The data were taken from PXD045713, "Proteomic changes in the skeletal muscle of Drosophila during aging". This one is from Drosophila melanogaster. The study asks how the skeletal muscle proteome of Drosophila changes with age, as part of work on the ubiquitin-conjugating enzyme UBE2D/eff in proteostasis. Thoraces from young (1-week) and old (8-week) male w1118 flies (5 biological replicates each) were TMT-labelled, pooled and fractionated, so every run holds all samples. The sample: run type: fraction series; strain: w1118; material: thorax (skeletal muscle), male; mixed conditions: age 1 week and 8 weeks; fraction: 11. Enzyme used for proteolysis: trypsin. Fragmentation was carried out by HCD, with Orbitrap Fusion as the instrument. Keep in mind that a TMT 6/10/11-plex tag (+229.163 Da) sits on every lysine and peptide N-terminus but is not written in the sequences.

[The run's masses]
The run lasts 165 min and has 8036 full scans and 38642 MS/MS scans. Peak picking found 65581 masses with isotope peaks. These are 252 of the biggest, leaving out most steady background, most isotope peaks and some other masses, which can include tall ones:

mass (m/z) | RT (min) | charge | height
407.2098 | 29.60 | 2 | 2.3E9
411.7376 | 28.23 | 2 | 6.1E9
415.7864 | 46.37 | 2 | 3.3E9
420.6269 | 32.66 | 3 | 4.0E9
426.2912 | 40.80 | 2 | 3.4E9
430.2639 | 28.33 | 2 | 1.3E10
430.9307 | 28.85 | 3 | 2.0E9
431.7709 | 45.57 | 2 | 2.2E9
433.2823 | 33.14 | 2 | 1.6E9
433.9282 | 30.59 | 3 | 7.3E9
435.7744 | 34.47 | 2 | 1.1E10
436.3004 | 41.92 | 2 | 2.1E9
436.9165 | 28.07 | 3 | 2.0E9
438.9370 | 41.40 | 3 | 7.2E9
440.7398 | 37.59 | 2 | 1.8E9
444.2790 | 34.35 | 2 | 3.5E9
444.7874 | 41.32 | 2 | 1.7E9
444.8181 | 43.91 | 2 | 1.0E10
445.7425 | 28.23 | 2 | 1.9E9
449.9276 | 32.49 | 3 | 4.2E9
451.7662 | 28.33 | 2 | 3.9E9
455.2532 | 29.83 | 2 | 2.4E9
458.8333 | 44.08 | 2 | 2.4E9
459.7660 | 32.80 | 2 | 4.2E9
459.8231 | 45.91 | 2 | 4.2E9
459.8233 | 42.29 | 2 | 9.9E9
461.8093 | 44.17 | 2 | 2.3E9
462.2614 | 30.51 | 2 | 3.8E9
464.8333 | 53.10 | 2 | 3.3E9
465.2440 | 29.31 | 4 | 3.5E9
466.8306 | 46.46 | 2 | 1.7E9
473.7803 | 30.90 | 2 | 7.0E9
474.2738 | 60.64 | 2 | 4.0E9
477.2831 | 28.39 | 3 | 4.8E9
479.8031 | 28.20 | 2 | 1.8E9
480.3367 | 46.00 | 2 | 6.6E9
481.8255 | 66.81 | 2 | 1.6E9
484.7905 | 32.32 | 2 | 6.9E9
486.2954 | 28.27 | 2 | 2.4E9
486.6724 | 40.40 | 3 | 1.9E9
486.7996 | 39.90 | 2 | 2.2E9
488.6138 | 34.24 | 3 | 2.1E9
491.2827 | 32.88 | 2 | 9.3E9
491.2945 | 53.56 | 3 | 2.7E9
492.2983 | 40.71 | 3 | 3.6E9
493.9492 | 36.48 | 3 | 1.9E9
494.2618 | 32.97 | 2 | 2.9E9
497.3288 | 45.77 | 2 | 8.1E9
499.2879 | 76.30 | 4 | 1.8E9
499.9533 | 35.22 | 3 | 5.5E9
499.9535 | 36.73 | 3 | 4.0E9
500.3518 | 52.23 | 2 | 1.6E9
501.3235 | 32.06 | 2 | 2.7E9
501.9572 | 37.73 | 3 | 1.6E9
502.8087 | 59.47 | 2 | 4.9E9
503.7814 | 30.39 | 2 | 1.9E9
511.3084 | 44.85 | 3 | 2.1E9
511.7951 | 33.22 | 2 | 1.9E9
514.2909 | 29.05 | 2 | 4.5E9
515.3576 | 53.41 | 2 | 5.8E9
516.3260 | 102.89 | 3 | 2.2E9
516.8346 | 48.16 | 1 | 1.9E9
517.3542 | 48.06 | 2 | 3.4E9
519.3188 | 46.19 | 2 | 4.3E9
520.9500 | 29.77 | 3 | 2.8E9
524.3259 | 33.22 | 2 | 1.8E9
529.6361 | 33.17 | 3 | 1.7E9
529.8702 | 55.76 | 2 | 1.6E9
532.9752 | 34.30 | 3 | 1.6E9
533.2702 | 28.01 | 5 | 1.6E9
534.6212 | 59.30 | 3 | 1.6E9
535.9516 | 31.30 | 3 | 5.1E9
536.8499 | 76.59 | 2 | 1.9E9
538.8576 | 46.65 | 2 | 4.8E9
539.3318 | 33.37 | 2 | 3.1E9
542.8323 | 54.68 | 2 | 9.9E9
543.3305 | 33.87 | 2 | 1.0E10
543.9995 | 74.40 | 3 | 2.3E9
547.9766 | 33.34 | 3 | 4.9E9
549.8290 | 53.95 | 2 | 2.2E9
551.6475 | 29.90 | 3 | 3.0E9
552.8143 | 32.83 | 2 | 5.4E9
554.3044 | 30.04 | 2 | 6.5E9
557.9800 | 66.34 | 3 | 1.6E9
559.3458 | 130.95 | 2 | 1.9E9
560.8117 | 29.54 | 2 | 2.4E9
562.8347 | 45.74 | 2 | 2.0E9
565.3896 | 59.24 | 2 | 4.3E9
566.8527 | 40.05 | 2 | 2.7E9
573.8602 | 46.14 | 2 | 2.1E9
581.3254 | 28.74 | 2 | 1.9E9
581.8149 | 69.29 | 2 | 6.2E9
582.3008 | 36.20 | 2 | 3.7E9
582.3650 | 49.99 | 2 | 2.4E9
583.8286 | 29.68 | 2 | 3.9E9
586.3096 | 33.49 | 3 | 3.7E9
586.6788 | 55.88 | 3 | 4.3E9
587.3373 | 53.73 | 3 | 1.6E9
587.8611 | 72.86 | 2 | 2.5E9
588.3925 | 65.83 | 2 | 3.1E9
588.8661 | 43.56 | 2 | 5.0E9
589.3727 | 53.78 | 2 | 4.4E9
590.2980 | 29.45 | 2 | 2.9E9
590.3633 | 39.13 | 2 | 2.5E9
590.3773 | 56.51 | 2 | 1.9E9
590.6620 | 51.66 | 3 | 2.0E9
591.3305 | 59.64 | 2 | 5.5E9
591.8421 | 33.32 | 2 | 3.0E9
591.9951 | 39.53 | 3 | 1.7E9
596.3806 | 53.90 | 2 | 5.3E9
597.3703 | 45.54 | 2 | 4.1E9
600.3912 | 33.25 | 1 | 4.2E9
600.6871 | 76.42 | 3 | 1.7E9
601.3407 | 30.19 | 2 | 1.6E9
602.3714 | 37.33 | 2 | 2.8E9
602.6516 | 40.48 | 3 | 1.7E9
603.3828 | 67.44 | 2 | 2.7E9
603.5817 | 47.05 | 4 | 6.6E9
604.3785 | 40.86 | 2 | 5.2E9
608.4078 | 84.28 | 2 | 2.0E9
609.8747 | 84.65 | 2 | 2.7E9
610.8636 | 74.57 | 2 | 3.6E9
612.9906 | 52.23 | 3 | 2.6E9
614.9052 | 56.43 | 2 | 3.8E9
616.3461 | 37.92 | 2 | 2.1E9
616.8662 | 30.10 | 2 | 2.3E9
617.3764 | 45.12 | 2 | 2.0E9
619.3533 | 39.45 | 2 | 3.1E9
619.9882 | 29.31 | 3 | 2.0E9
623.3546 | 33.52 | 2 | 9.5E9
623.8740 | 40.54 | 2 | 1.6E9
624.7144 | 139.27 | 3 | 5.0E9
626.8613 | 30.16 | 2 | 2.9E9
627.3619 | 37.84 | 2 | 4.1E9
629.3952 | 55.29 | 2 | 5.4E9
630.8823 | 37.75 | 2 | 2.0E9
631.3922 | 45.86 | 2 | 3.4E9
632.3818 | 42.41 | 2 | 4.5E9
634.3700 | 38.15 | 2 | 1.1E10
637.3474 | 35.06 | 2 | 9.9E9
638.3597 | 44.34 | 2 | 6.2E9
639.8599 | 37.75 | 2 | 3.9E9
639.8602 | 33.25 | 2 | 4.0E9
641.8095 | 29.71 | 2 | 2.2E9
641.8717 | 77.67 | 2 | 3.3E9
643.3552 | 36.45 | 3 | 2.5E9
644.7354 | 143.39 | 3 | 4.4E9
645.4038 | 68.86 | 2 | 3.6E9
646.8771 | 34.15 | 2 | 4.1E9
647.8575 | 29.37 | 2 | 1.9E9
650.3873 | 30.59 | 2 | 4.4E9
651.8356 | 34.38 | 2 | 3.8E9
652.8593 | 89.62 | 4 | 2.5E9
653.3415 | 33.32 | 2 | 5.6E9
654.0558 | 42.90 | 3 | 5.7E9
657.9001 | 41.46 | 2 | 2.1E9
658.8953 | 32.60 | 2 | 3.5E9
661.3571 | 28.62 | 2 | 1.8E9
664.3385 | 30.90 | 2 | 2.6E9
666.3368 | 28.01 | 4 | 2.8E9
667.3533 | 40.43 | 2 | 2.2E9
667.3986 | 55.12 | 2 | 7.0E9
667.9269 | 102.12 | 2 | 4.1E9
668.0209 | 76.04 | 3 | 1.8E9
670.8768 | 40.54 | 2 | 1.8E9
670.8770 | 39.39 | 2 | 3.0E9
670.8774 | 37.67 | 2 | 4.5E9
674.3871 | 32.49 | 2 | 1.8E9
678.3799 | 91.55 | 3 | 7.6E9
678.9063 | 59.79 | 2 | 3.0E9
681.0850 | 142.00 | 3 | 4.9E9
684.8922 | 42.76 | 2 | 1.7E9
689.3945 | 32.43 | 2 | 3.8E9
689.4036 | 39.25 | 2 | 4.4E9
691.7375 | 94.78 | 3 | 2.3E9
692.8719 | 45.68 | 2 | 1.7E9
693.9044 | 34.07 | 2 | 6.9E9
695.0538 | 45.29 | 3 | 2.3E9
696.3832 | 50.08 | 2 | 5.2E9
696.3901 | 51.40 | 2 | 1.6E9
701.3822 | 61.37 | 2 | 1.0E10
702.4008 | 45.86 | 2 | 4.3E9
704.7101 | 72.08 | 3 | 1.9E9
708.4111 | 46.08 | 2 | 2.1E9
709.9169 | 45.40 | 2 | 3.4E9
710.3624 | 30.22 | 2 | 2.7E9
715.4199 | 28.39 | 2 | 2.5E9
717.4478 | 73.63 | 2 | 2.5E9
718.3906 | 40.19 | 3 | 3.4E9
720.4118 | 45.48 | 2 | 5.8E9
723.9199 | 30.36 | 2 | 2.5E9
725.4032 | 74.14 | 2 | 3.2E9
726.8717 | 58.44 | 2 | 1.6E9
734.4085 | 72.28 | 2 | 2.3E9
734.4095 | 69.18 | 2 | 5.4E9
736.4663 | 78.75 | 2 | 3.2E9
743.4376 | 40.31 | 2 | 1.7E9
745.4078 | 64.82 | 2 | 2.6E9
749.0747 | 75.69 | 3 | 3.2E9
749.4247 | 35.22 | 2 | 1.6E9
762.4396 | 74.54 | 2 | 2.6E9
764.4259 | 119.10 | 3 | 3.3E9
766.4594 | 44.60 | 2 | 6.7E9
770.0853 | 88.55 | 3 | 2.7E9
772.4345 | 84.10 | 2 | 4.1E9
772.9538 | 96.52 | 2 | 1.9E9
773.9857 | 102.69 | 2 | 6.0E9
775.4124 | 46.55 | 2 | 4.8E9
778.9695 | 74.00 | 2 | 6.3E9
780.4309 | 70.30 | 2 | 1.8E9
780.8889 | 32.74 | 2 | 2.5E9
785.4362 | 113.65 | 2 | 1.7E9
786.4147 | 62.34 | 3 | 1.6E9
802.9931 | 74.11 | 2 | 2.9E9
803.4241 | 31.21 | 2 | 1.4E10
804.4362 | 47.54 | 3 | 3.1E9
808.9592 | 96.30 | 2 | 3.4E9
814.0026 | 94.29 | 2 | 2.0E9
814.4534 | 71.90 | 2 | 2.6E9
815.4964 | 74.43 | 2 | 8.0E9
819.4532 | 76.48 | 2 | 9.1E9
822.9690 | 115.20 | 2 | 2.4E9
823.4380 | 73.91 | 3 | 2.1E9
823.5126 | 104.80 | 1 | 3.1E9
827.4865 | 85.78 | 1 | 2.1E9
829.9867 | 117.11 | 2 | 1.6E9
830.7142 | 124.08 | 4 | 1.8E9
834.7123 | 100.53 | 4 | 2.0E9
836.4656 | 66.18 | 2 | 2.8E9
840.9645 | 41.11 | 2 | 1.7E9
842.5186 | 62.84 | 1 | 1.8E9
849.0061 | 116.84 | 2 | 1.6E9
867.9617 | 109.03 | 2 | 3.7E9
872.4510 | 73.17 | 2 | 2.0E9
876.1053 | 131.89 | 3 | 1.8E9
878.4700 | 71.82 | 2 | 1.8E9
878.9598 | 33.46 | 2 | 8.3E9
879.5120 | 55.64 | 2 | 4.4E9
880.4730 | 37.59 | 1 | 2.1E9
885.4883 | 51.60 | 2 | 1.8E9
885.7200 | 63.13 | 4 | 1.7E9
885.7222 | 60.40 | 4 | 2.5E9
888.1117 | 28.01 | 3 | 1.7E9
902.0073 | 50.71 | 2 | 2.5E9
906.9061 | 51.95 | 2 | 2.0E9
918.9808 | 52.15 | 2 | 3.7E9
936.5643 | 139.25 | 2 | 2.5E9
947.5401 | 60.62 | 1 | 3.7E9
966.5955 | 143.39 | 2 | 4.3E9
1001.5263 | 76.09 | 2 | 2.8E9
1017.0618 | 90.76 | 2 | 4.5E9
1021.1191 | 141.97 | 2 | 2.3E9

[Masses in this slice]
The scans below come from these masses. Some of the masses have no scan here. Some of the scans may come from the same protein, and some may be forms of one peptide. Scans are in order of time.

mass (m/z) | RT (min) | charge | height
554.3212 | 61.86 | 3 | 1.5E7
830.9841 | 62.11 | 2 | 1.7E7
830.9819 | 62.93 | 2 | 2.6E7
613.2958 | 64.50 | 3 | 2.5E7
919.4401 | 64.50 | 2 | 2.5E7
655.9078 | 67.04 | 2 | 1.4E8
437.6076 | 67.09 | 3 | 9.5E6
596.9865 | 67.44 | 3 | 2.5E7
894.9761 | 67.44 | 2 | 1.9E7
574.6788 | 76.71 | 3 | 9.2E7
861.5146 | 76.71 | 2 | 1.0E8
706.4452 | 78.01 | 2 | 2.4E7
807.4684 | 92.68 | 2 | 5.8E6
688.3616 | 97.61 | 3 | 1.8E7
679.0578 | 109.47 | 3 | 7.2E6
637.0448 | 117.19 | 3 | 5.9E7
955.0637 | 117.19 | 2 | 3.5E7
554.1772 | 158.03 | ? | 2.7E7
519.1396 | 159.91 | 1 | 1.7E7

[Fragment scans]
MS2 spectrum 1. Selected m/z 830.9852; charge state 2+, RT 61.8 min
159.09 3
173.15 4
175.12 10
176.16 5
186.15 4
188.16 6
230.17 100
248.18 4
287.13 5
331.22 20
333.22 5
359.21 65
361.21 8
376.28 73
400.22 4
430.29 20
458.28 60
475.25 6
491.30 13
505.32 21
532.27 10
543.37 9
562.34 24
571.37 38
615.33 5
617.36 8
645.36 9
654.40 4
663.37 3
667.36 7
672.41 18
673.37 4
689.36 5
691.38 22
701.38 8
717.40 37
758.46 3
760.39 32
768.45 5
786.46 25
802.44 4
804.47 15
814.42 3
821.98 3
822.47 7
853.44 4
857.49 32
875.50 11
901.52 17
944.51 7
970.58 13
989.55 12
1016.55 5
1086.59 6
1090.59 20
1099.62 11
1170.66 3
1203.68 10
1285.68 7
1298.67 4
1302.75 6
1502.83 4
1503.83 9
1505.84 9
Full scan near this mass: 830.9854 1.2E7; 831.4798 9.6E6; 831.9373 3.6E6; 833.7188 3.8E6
First choice: EVITNAIEADK
Certainty: 90%
Fragment assignments:
ion	m/z
intact tag	230.17
y1	376.28
b1	359.21
b2	458.28
b3	571.37
b6	857.49
b5	786.46
y3	562.34
y4	691.38
a1	331.22
a2	430.29
y8	1090.59
b4	672.41
y5	804.47
b7	970.58
y2	491.30
y7	989.55
b8	1099.62
y6	875.50
y9	1203.68
a3	543.37
b10	1285.68
parent-17^2+	822.47
y10	1302.75
internal-TNA	287.13
b5-18	768.45
b4-18	654.40
y4-18	673.37
internal-ITNA	400.22
a5	758.46
parent-18^2+	821.98
b9	1170.66

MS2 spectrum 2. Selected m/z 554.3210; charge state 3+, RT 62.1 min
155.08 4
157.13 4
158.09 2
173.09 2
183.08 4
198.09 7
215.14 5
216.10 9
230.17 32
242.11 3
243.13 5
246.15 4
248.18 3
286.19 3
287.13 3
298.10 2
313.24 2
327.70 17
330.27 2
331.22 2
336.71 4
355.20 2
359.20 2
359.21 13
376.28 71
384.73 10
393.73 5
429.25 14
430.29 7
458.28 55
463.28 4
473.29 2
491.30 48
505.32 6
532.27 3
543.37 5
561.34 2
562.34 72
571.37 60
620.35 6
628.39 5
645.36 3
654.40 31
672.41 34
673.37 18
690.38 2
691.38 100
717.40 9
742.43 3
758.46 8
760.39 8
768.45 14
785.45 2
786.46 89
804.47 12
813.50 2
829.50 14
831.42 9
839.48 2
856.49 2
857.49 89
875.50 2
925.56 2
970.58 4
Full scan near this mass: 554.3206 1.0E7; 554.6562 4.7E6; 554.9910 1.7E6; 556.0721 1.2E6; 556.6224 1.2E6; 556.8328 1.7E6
Same neutral mass as scan 1, in a different charge state and at about the same time. The peaks in common include that scan's b6, b7, y1, y2, y3, y4, y5 and y6.
First choice: EVITNAIEADK
Certainty: 99%
Fragment assignments:
ion	m/z
y4	691.38
b6	857.49
b5	786.46
y3	562.34
y1	376.28
b3	571.37
b2	458.28
y2	491.30
b4	672.41
intact tag	230.17
b4-18	654.40
y4-18	673.37
b5-18	768.45
a6	829.50
y6-18^2+	429.25
b1	359.21
y5	804.47
internal-TN	216.10
a5	758.46
internal-TN-18	198.09
a2	430.29
internal-IT	215.14
internal-IE	243.13
y5-18^2+	393.73
a3	543.37
b7	970.58
y2^2+	246.15
internal-TNA	287.13
b6-18	839.48
a1	331.22
y2-18	473.29
y6	875.50

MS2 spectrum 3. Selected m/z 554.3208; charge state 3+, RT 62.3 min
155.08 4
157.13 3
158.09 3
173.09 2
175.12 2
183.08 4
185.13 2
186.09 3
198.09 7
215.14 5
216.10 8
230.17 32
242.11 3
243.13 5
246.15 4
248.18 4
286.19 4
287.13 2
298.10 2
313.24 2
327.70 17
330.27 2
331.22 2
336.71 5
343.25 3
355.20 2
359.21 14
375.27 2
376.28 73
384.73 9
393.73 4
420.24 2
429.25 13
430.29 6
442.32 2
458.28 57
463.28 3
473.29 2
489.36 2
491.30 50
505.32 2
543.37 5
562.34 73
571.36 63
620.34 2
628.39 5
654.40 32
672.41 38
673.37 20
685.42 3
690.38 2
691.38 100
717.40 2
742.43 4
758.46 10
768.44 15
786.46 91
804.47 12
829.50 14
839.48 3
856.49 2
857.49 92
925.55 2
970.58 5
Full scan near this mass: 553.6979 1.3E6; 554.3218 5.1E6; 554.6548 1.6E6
The same precursor as scan 2 and at about the same time. Recurring here: that scan's b6, b7, y1, y2, y2^2+, y3, y4 and y5.
First choice: EVITNAIEADK
Certainty: 99%
Fragment assignments:
ion	m/z
y4	691.38
b6	857.49
b5	786.46
y1	376.28
y3	562.34
b3	571.36
b2	458.28
y2	491.30
b4	672.41
intact tag	230.17
b4-18	654.40
y4-18	673.37
b5-18	768.44
b1	359.21
a6	829.50
y6-18^2+	429.25
y5	804.47
a5	758.46
internal-TN	216.10
internal-TN-18	198.09
a2	430.29
internal-IT	215.14
internal-IE	243.13
a3	543.37
b7	970.58
y5-18^2+	393.73
y2^2+	246.15
internal-AI-28	157.13
b6-18	839.48
internal-NA-28	158.09
internal-NA	186.09
a1	331.22
internal-TNA	287.13
y2-18	473.29
internal-AI	185.13

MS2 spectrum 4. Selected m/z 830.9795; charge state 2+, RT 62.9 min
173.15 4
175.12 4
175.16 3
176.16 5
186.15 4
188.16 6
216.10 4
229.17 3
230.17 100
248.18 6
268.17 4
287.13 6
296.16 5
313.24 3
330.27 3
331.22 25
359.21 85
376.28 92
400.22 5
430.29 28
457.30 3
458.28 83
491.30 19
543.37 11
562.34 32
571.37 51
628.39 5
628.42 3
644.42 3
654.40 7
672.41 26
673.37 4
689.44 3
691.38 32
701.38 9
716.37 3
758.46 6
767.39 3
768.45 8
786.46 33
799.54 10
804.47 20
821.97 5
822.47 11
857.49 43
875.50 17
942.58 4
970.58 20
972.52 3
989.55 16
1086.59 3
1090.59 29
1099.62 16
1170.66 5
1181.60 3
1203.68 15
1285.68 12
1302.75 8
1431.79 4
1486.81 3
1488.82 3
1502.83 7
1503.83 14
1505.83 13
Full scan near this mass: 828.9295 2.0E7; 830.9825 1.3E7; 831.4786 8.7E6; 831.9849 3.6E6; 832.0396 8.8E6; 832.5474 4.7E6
Same neutral mass as scan 2, at another charge. The peaks in common include scan 2's b6, b7, y1, y2, y3, y4, y5 and y6.
First choice: EVITNAIEADK
Certainty: 99%
Fragment assignments:
ion	m/z
intact tag	230.17
y1	376.28
b1	359.21
b2	458.28
b3	571.37
b6	857.49
b5	786.46
y3	562.34
y4	691.38
y8	1090.59
a2	430.29
b4	672.41
a1	331.22
y5	804.47
b7	970.58
y2	491.30
y6	875.50
b8	1099.62
y7	989.55
y9	1203.68
b10	1285.68
a3	543.37
parent-17^2+	822.47
y10	1302.75
b5-18	768.45
b4-18	654.40
internal-TNA	287.13
a5	758.46
b9	1170.66
internal-ITNA	400.22
parent-18^2+	821.97
y4-18	673.37
a7	942.58
internal-TN	216.10
a4	644.42
y7-17	972.52

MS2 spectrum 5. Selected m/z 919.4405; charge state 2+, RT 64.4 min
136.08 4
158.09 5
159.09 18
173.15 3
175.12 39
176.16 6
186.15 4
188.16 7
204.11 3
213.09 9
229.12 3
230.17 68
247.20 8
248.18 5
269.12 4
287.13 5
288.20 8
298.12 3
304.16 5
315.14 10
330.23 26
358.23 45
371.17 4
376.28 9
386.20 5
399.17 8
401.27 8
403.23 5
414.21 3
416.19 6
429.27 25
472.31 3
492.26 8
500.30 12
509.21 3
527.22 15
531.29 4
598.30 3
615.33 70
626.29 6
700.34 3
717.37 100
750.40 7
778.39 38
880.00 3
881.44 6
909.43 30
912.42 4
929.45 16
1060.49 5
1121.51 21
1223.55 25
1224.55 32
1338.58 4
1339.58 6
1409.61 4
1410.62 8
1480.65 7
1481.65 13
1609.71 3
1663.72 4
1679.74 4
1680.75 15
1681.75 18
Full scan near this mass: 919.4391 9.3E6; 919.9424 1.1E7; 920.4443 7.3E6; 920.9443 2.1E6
First choice: QAADYMPDWQVER
Certainty: 99%
Fragment assignments:
ion	m/z
y5	717.37
b4	615.33
intact tag	230.17
b1	358.23
y1	175.12
b5	778.39
y9 isotope	1224.55
b6	909.43
a1	330.23
y9	1223.55
b2	429.27
b8	1121.51
imm W	159.09
y7	929.45
internal-PDWQ	527.22
b3	500.30
internal-WQ	315.14
internal-PD	213.09
a2	401.27
internal-PDW	399.17
y11 isotope	1410.62
a5	750.40
y12	1480.65
y10 isotope	1339.58
internal-PDWQV	626.29
a6	881.44
y1-17	158.09
y8	1060.49
y2-17	287.13
y3	403.23
y3-17	386.20
y2	304.16
y11	1409.61
y10	1338.58
y4	531.29
y7-17	912.42
imm Y	136.08
y5-17	700.34
b4-17	598.30
internal-VE	229.12
a3	472.31
internal-WQV	414.21

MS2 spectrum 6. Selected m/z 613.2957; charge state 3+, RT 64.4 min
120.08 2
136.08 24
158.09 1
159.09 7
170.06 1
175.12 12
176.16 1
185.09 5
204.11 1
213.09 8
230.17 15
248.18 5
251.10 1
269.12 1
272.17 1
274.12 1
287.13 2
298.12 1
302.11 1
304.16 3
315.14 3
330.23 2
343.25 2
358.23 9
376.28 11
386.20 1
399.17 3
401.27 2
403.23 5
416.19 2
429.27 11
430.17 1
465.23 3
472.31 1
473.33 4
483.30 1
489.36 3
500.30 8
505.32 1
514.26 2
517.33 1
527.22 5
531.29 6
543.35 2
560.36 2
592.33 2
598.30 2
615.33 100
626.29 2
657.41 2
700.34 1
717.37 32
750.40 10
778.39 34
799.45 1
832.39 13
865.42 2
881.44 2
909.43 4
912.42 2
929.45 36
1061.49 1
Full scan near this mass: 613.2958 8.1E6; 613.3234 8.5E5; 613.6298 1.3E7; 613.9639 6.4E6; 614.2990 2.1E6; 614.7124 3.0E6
The same neutral mass as scan 5, at another charge and at about the same time. Recurring here: that scan's b5, b6, y1, y2, y3, y4, y5 and y7.
First choice: QAADYMPDWQVER
Certainty: 99%
Fragment assignments:
ion	m/z
b4	615.33
y7	929.45
b5	778.39
y5	717.37
imm Y	136.08
intact tag	230.17
y6	832.39
y1	175.12
b2	429.27
a5	750.40
b1	358.23
b3	500.30
internal-PD	213.09
imm W	159.09
y4	531.29
internal-PDWQ	527.22
y3	403.23
internal-PD-28	185.09
b6	909.43
internal-WQ	315.14
y7^2+	465.23
internal-PDW	399.17
y2	304.16
a1	330.23
y4-17	514.26
a6	881.44
internal-PDWQV	626.29
y2-17	287.13
b4-17	598.30
y7-17	912.42
a2	401.27
internal-DW	302.11
internal-DWQ	430.17
y1-17	158.09
y3-17	386.20
y5-17	700.34
internal-DW-28	274.12
a3	472.31

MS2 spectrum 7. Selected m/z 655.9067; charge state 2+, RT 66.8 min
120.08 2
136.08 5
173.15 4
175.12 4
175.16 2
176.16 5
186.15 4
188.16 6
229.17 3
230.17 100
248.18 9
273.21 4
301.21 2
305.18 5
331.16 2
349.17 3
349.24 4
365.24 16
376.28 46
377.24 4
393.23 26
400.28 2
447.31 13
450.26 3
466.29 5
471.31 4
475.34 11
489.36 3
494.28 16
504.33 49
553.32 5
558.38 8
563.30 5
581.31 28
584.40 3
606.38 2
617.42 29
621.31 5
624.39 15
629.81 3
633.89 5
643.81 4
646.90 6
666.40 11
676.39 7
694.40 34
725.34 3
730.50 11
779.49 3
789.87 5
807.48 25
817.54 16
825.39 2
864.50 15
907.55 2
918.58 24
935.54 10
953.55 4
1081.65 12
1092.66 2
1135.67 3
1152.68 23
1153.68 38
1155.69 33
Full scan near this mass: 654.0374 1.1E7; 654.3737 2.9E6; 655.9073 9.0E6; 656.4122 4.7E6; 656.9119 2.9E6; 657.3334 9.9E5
First choice: YTSLLGAK
Certainty: 99%
Fragment assignments:
ion	m/z
intact tag	230.17
y3	504.33
y1	376.28
b4	694.40
y4	617.42
b3	581.31
b1	393.23
b5	807.48
y7	918.58
a1	365.24
y6	817.54
b2	494.28
b6	864.50
y2	447.31
a4	666.40
y5	730.50
b7	935.54
b4-18	676.39
parent-18^2+	646.90
imm Y	136.08
a3	553.32
b3-18	563.30
a2	466.29
a5	779.49
a7	907.55

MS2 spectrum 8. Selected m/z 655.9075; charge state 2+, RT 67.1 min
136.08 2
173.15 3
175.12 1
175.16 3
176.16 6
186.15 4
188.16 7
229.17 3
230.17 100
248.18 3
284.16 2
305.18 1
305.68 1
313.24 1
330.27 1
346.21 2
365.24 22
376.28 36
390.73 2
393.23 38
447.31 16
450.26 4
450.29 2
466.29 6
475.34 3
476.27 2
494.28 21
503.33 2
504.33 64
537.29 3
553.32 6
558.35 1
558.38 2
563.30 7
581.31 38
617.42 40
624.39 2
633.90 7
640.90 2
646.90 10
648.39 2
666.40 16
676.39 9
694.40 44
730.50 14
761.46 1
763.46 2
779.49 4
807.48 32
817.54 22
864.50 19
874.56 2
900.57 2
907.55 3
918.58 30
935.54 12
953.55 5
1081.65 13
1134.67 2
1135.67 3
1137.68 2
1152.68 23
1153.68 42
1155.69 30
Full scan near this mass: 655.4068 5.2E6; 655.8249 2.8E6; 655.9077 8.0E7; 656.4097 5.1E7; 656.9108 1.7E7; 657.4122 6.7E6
The same precursor as scan 7 and at about the same time. Shared peaks include that scan's b7, y1, y2, y3, y4, y5, y6 and y7.
First choice: YTSLLGAK
Certainty: 99%
Fragment assignments:
ion	m/z
intact tag	230.17
y3	504.33
b4	694.40
y4	617.42
b1	393.23
b3	581.31
y1	376.28
b5	807.48
y7	918.58
a1	365.24
y6	817.54
b2	494.28
b6	864.50
a4	666.40
y2	447.31
y5	730.50
b7	935.54
parent-18^2+	646.90
b4-18	676.39
b3-18	563.30
a2	466.29
a3	553.32
a5	779.49
a7	907.55
imm Y	136.08
b2-18	476.27
y7-18	900.57

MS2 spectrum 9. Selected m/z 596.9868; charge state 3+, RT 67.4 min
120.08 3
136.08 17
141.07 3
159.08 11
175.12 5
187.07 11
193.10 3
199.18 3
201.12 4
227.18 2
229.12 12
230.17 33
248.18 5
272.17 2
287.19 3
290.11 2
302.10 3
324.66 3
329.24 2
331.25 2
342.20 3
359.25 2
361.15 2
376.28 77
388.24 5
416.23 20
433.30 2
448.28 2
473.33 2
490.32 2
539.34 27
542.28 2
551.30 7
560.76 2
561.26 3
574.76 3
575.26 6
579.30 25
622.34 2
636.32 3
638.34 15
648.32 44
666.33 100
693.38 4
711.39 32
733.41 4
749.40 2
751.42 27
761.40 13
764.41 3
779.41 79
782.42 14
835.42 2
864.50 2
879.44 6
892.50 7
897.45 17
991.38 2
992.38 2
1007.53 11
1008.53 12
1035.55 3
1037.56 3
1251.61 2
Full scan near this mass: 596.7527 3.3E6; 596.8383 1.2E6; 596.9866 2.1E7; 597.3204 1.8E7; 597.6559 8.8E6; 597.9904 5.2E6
First choice: GEYSLIDADGYK
Certainty: 99%
Fragment assignments:
ion	m/z
b4	666.33
b5	779.41
y1	376.28
b4-18	648.32
intact tag	230.17
y4	711.39
a5	751.42
y2	539.34
b3	579.30
b2	416.23
imm Y	136.08
y6	897.45
a4	638.34
y5	782.42
b5-18	761.40
b7 isotope	1008.53
internal-ID	229.12
b7	1007.53
internal-DA-28	159.08
internal-DA	187.07
a3	551.30
b6	892.50
y6-18	879.44
a2	388.24
y4-18	693.38
internal-SL	201.12
internal-LI-28	199.18
internal-DAD	302.10
y5-18	764.41
internal-LID	342.20
b1	287.19
a6	864.50
internal-LI	227.18
y1-17	359.25

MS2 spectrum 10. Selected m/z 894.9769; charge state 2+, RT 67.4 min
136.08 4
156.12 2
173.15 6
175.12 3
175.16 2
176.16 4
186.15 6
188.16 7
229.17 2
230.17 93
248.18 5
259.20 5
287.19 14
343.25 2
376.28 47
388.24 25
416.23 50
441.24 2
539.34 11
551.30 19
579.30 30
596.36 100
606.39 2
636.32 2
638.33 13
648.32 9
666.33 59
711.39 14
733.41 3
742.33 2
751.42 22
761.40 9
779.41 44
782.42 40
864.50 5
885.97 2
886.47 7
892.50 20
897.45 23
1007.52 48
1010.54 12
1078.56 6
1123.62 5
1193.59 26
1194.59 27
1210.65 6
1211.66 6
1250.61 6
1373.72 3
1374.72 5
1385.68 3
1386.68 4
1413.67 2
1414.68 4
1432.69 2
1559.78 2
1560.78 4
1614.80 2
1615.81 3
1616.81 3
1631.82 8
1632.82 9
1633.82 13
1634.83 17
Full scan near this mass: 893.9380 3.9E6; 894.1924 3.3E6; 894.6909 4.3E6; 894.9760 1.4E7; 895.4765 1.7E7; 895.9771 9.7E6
The same neutral mass as scan 9, at another charge and at about the same time. The peaks in common include that scan's b5, b6, b7, y1, y2, y4, y5 and y6.
First choice: GEYSLIDADGYK
Certainty: 99%
Fragment assignments:
ion	m/z
y3	596.36
intact tag	230.17
b4	666.33
b2	416.23
b7	1007.52
y1	376.28
b5	779.41
y5	782.42
b3	579.30
b9 isotope	1194.59
b9	1193.59
a2	388.24
y6	897.45
a5	751.42
b6	892.50
a3	551.30
y4	711.39
b1	287.19
a4	638.33
y7	1010.54
y2	539.34
b4-18	648.32
b5-18	761.40
b8	1078.56
y9 isotope	1211.66
y9	1210.65
b10	1250.61
y8	1123.62
a1	259.20
y10 isotope	1374.72
a6	864.50
a11 isotope	1386.68
imm Y	136.08
y10	1373.72
a11	1385.68
parent-18^2+	885.97
b11	1413.67

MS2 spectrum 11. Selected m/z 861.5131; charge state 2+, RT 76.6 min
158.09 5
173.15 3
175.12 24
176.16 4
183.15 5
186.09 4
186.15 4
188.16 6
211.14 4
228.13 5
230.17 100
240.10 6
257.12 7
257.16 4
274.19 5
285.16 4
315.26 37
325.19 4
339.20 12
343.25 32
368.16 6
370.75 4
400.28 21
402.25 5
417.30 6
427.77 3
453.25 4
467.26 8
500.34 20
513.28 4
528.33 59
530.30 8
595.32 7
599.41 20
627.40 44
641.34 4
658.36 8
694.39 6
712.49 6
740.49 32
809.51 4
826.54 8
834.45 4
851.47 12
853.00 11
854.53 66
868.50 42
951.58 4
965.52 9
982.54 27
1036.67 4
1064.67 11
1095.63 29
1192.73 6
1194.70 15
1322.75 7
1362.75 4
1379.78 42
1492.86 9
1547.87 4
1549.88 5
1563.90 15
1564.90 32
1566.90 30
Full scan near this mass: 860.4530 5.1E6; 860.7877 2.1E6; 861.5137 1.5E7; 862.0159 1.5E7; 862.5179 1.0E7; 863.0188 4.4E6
First choice: IGQVLNPLQQQVR
Certainty: 99%
Fragment assignments:
ion	m/z
intact tag	230.17
b6	854.53
b3	528.33
b4	627.40
y7	868.50
y12	1379.78
a1	315.26
b5	740.49
b1	343.25
y9	1095.63
y8	982.54
y1	175.12
b2	400.28
a4	599.41
a3	500.34
y10	1194.70
internal-PLQ	339.20
y7-17	851.47
parent-17^2+	853.00
b8	1064.67
y8-17	965.52
y4	530.30
internal-PLQQ	467.26
a6	826.54
y5	658.36
internal-QQ	257.12
internal-PLQQQ	595.32
y11	1322.75
b9	1192.73
internal-PLQQQV	694.39
a5	712.49
internal-QV	228.13
internal-PL-28	183.15
y1-17	158.09
y3	402.25
y2	274.19
y2-17	257.16
internal-GQ	186.09
internal-LNP	325.19
b7	951.58
y4-17	513.28
a8	1036.67
internal-GQV	285.16
y5-17	641.34
internal-PL	211.14
y12-17	1362.75
internal-NPLQ	453.25

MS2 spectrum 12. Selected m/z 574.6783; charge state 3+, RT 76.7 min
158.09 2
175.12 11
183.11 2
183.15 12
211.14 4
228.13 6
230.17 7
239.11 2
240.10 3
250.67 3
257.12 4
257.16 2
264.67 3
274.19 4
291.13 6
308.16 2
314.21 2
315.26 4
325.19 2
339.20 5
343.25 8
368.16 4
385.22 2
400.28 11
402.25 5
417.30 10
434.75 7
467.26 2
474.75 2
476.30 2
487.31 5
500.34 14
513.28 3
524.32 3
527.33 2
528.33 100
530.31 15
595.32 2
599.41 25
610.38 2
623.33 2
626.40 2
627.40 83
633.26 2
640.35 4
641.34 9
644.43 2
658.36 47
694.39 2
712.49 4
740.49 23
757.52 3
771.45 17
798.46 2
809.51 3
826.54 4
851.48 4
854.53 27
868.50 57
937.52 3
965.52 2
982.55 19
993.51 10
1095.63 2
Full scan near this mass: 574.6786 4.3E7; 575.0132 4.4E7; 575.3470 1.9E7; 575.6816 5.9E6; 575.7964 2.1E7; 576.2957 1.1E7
Same neutral mass as scan 11, in a different charge state and at about the same time. The peaks in common include scan 11's y1, y2, y3, y4, y5, y7, y8 and y9.
First choice: IGQVLNPLQQQVR
Certainty: 99%
Fragment assignments:
ion	m/z
b3	528.33
b4	627.40
y7	868.50
y5	658.36
b6	854.53
a4	599.41
b5	740.49
y8	982.55
y6	771.45
y4	530.31
a3	500.34
internal-PL-28	183.15
b2	400.28
y1	175.12
y5-17	641.34
b1	343.25
y7^2+	434.75
intact tag	230.17
internal-QV	228.13
y3	402.25
internal-PLQ	339.20
y7-17	851.48
internal-PL	211.14
y2	274.19
a1	315.26
internal-QQ	257.12
a6	826.54
a5	712.49
y4-17	513.28
y8-17	965.52
internal-PLQQQ	595.32
internal-PLQQ	467.26
y2-17	257.16
y3-17	385.22
y1-17	158.09
b4-17	610.38
internal-LNP	325.19
internal-PLQQQV	694.39
y9	1095.63

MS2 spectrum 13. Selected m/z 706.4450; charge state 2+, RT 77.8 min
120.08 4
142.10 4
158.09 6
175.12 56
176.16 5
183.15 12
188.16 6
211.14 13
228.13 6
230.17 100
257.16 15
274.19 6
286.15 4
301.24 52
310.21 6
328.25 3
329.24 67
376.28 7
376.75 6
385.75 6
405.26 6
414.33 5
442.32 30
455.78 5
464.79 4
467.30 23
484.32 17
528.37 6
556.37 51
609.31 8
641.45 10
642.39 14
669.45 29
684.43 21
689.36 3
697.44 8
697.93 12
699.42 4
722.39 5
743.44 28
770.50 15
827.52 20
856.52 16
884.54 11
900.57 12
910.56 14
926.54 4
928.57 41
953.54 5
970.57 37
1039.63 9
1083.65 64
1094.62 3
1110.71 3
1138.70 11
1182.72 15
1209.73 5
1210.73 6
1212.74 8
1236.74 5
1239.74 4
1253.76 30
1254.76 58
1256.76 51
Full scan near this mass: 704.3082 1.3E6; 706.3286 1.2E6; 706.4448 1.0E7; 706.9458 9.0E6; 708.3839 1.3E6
First choice: VLNITGTPIVR
Certainty: 99%
Fragment assignments:
ion	m/z
intact tag	230.17
b1	329.24
y10	1083.65
y1	175.12
a1	301.24
b3	556.37
b7	928.57
y9	970.57
b2	442.32
b4	669.45
y7	743.44
y4-17	467.30
b6	827.52
y4	484.32
y8	856.52
b5	770.50
y2-17	257.16
b7-18	910.56
y6	642.39
internal-PI	211.14
a7	900.57
internal-PI-28	183.15
parent-17^2+	697.93
b9	1138.70
a4	641.45
parent-18^2+	697.44
internal-LN	228.13
y1-17	158.09
a3	528.37
internal-PIV	310.21
y2	274.19
y9-17	953.54
a2	414.33
a9	1110.71

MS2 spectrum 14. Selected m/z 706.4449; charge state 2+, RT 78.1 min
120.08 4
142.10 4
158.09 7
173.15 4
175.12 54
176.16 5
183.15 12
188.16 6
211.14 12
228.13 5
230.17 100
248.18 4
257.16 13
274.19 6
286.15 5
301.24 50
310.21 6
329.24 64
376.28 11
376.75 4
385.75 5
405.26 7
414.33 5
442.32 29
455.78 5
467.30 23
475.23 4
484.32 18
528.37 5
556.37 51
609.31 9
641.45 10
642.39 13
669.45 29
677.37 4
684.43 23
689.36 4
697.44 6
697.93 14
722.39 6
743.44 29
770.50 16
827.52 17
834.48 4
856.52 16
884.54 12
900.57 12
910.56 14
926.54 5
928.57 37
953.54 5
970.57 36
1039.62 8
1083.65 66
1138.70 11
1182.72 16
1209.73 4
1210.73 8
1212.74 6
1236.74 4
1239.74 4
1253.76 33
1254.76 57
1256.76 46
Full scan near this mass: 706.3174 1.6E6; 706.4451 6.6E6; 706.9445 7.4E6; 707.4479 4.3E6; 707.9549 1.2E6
The same precursor as scan 13 and at about the same time. Recurring here: that scan's y1, y2, y4, y6, y7, y8, y9 and y10.
First choice: VLNITGTPIVR
Certainty: 99%
Fragment assignments:
ion	m/z
intact tag	230.17
y10	1083.65
b1	329.24
y1	175.12
b3	556.37
a1	301.24
b7	928.57
y9	970.57
b4	669.45
b2	442.32
y7	743.44
y4-17	467.30
y4	484.32
b6	827.52
y8	856.52
b5	770.50
b7-18	910.56
parent-17^2+	697.93
y6	642.39
y2-17	257.16
a7	900.57
internal-PI-28	183.15
internal-PI	211.14
b9	1138.70
a4	641.45
y1-17	158.09
parent-18^2+	697.44
internal-PIV	310.21
y2	274.19
a2	414.33
y9-17	953.54
internal-LN	228.13
a3	528.37

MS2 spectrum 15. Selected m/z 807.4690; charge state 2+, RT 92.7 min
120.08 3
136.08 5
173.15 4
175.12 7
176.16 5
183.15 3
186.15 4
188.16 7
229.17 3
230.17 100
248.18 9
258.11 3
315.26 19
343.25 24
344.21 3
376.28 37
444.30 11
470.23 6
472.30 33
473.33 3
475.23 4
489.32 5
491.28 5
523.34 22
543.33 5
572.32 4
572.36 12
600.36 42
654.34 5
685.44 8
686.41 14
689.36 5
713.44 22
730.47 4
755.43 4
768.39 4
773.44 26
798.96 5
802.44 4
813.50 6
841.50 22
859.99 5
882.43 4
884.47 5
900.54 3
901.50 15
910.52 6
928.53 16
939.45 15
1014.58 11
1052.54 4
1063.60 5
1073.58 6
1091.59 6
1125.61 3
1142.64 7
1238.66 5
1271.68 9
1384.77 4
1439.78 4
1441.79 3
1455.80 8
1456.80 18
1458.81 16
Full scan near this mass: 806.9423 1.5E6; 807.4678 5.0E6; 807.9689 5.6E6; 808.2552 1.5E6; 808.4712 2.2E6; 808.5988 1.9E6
First choice: LEQLQSYFK
Certainty: 99%
Fragment assignments:
ion	m/z
intact tag	230.17
b3	600.36
y1	376.28
b2	472.30
y4	773.44
b1	343.25
b5	841.50
b4	713.44
y2	523.34
a1	315.26
b6	928.53
y5	901.50
y3	686.41
a3	572.36
a2	444.30
y6	1014.58
y8	1271.68
a4	685.44
y7	1142.64
b6-18	910.52
b7	1091.59
b7-18	1073.58
a5	813.50
parent-17^2+	798.96
a7	1063.60
y5-17	884.47
imm Y	136.08
b8	1238.66
y4-18	755.43
a6	900.54
imm F	120.08
y7-17	1125.61
internal-EQ	258.11

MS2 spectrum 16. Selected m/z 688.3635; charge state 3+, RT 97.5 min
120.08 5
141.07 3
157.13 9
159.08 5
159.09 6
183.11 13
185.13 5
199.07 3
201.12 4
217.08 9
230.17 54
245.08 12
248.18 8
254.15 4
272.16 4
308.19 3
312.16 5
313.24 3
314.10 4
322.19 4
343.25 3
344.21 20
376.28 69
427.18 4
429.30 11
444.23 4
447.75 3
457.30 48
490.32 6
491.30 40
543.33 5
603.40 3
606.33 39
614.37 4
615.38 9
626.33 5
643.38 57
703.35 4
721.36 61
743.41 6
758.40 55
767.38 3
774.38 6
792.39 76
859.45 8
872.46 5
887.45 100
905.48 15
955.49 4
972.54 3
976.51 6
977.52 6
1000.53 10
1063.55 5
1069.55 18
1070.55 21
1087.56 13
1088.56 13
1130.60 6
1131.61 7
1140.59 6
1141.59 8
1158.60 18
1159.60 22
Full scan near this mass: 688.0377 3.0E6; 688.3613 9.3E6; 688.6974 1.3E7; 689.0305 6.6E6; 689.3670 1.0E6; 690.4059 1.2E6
First choice: NLWDEISAIADDDK
Certainty: 99%
Fragment assignments:
ion	m/z
b5	887.45
y5	792.39
y1	376.28
y4	721.36
b3	643.38
b4	758.40
intact tag	230.17
b2	457.30
y2	491.30
y3	606.33
y9-17	1159.60
b7-18 isotope	1070.55
b1	344.21
b7-18	1069.55
b8	1158.60
y6	905.48
b7 isotope	1088.56
b7	1087.56
internal-IS-18	183.11
internal-DE	245.08
a2	429.30
b6	1000.53
internal-DE-28	217.08
a3	615.38
internal-AI-28	157.13
a5	859.45
b8-18 isotope	1141.59
a8 isotope	1131.61
y7 isotope	977.52
y7	976.51
a8	1130.60
y5-18	774.38
imm W	159.09
b8-18	1140.59
y8	1063.55
internal-AI	185.13
internal-SA	159.08
internal-ISA-18	254.15
internal-IS	201.12
y4-18	703.35
internal-ISA	272.16
internal-SA-18	141.07
a6	972.54

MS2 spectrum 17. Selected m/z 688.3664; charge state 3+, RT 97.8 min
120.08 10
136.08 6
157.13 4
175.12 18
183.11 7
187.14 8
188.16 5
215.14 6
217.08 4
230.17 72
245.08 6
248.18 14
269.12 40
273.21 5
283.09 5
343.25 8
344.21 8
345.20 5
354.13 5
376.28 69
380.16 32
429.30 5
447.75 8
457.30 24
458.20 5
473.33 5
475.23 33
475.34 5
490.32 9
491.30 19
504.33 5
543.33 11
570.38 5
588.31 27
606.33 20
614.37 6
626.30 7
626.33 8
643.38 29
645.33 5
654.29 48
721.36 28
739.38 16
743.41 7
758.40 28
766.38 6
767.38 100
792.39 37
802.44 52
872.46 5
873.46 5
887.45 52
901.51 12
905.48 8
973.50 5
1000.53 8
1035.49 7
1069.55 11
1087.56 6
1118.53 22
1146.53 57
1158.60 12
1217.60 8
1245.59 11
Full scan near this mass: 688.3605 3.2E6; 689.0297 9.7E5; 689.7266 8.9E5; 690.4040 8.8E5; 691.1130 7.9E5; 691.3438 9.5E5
The same precursor as scan 16 and at about the same time. Recurring here: scan 16's b7, b8, y1, y2, y3, y4, y5 and y6.
First choice: NLWDEISAIADDDK
Certainty: 90%
Fragment assignments:
ion	m/z
intact tag	230.17
y1	376.28
b5	887.45
y5	792.39
b3	643.38
b4	758.40
y4	721.36
b2	457.30
y3	606.33
y2	491.30
b8	1158.60
b7-18	1069.55
b1	344.21
b6	1000.53
y6	905.48
b7	1087.56
a2	429.30

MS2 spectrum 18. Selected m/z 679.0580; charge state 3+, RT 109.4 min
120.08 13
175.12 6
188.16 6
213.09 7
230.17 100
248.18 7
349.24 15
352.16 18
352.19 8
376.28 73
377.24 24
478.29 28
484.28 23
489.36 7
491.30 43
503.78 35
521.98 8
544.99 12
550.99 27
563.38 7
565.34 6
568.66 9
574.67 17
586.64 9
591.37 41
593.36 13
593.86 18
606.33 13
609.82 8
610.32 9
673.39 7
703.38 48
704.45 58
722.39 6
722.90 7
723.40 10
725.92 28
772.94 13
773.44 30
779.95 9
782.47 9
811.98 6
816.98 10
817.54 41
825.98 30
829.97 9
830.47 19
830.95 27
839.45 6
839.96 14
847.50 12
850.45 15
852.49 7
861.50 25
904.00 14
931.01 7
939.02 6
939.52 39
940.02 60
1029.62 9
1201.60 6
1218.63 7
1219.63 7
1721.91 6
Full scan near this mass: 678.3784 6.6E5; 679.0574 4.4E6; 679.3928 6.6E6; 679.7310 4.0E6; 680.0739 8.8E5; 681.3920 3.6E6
First choice: FTILLPDRFPDDK
Certainty: 99%
Fragment assignments:
ion	m/z
intact tag	230.17
y1	376.28
b4	704.45
y4	703.38
y2	491.30
b3	591.37
b5	817.54
y6^2+	503.78
b2	478.29
b1	377.24
b8^2+ isotope	593.86
a1	349.24
y5	850.45
imm F	120.08
b8^2+	593.36
b11^2+	772.94
y3	606.33
y10^2+ isotope	723.40
y8^2+ isotope	610.32
b7	1029.62
y12^2+	829.97
y4^2+	352.19
y8^2+	609.82
y8 isotope	1219.63
internal-PD	213.09
a3	563.38
parent-17^3+	673.39
y8	1218.63
y10^2+	722.90
y8-17	1201.60

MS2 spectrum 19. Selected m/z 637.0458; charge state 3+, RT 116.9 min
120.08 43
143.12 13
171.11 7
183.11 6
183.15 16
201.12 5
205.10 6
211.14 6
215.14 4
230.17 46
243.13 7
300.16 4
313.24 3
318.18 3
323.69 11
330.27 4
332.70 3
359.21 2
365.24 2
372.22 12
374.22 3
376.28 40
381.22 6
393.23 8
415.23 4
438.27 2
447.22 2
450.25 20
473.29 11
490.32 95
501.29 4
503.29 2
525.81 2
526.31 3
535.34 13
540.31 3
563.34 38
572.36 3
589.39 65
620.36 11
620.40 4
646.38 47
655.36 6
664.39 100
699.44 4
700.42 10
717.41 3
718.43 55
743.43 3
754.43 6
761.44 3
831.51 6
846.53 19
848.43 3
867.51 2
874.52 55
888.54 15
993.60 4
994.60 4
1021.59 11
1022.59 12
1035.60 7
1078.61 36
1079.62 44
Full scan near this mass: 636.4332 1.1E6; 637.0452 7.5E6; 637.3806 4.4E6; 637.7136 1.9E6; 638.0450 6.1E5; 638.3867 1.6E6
First choice: YGITPIFGIEVNK
Certainty: 99%
Fragment assignments:
ion	m/z
b4	664.39
y2	490.32
y3	589.39
b6	874.52
y4	718.43
b4-18	646.38
intact tag	230.17
b8 isotope	1079.62
imm F	120.08
y1	376.28
b3	563.34
b8	1078.61
b2	450.25
a6	846.53
internal-PI-28	183.15
y6	888.54
a3	535.34
internal-GI-28	143.12
b7 isotope	1022.59
y2-17	473.29
b7	1021.59
y4-18	700.42
b1	393.23
internal-GI	171.11
y7	1035.60
internal-IE	243.13
y5	831.51
internal-FG	205.10
internal-PI	211.14
internal-GIE	300.16
a7 isotope	994.60
a7	993.60
internal-PIFG	415.23
internal-IT	215.14
b5-18	743.43
internal-IFG	318.18
b5	761.44
y3-17	572.36
a1	365.24
internal-FGIE	447.22

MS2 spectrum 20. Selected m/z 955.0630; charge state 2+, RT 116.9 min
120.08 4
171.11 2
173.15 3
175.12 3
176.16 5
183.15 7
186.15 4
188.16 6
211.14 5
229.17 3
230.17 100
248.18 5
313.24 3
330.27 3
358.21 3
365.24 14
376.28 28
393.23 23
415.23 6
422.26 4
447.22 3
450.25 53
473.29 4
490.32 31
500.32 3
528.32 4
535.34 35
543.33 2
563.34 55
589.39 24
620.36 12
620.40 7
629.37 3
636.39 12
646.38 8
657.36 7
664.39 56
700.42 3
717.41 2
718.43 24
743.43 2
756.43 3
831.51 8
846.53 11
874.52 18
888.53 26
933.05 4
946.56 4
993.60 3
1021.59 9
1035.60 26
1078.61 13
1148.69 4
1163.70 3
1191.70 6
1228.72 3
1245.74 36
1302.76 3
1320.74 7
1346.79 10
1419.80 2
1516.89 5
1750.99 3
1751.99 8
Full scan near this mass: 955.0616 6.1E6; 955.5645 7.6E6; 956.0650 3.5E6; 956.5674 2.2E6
Same neutral mass as scan 19, at another charge and at about the same time. Recurring here: that scan's b8, y1, y2, y3, y4, y5, y6 and y7.
First choice: YGITPIFGIEVNK
Certainty: 99%
Fragment assignments:
ion	m/z
intact tag	230.17
b4	664.39
b3	563.34
b2	450.25
y9	1245.74
a3	535.34
y2	490.32
y1	376.28
y6	888.53
y7	1035.60
y3	589.39
y4	718.43
b1	393.23
b6	874.52
a1	365.24
b8	1078.61
a4	636.39
a6	846.53
y10	1346.79
b7	1021.59
b4-18	646.38
y5	831.51
b10	1320.74
internal-PIFGIE	657.36
internal-PI-28	183.15
internal-PIFG	415.23
b9	1191.70
y12	1516.89
internal-PI	211.14
y2-17	473.29
a2	422.26
imm F	120.08
y8	1148.69
internal-PIFGI	528.32
parent-17^2+	946.56
a7	993.60
internal-FGIE	447.22
y9-17	1228.72
internal-PIF	358.21
y4-18	700.42
a9	1163.70
b11	1419.80
b5-18	743.43
internal-GI	171.11

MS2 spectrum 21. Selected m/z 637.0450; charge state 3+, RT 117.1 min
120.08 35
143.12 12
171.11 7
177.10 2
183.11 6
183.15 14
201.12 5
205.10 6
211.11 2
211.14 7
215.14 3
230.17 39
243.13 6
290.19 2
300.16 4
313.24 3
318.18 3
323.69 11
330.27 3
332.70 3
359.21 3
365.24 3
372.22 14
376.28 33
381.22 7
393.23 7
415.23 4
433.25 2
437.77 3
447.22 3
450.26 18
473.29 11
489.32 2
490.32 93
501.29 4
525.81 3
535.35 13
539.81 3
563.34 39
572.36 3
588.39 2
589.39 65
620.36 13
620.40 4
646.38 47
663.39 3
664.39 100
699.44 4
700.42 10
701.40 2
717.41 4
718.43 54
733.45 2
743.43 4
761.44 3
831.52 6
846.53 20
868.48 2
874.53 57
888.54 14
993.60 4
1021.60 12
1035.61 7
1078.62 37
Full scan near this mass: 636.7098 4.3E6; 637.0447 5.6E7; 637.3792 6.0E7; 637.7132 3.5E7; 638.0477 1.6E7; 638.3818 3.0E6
The same neutral mass as scan 20, at another charge and at about the same time. Recurring here: that scan's b8, y1, y2, y3, y4, y5, y6 and y7.
First choice: YGITPIFGIEVNK
Certainty: 99%
Fragment assignments:
ion	m/z
b4	664.39
y2	490.32
y3	589.39
b6	874.53
y4	718.43
b4-18	646.38
intact tag	230.17
b3	563.34
b8	1078.62
imm F	120.08
y1	376.28
a6	846.53
b2	450.26
y6	888.54
internal-PI-28	183.15
a3	535.35
internal-GI-28	143.12
b7	1021.60
y2-17	473.29
y4-18	700.42
b1	393.23
y7	1035.61
internal-PI	211.14
internal-GI	171.11
internal-FG	205.10
internal-IE	243.13
y5	831.52
a7	993.60
internal-GIE	300.16
internal-PIFG	415.23
b5-18	743.43
internal-IFG	318.18
internal-IT	215.14
y3-17	572.36
b5	761.44
internal-FGIE	447.22
a1	365.24
y4-17	701.40
a5	733.45
internal-FG-28	177.10

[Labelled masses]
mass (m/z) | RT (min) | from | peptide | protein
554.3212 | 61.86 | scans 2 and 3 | EVITNAIEADK | ALiX
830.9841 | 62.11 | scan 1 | EVITNAIEADK | ALiX
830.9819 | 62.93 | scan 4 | EVITNAIEADK | ALiX
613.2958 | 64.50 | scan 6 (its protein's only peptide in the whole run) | QAADYMPDWQVER | Coq8 (rests on one peptide)
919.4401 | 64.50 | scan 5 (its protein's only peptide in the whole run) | QAADYMPDWQVER | Coq8 (rests on one peptide)
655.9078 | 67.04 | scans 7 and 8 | YTSLLGAK | Nepl21
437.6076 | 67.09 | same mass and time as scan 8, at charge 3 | YTSLLGAK | Nepl21
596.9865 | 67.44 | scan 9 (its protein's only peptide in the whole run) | GEYSLIDADGYK | Ccp84Ab (rests on one peptide)
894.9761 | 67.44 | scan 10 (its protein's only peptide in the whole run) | GEYSLIDADGYK | Ccp84Ab (rests on one peptide)
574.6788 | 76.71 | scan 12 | IGQVLNPLQQQVR | ALiX
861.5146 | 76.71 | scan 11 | IGQVLNPLQQQVR | ALiX
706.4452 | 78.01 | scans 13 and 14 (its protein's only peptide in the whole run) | VLNITGTPIVR | PP2A-B'-RK (rests on one peptide)
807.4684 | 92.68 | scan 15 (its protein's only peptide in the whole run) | LEQLQSYFK | Cdc5 (rests on one peptide)
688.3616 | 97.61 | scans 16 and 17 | NLWDEISAIADDDK | Scp1
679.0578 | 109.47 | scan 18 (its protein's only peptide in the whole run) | FTILLPDRFPDDK | peo (rests on one peptide)
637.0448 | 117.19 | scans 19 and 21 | YGITPIFGIEVNK | Nepl21
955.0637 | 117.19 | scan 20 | YGITPIFGIEVNK | Nepl21
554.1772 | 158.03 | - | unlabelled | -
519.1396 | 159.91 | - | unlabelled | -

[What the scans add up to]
- Scans 1, 2, 3, 4, 11 and 12: 2 peptides of ALG-2 interacting protein X (ALiX, Q9VB05). These scans cover residues 500-510 and 606-618 of its 836 residues.
- Scans 7, 8, 19, 20 and 21: 2 peptides of Neprilysin-like 21 (Nepl21, Q9Y136). These scans cover residues 181-193 and 464-471 of its 707 residues.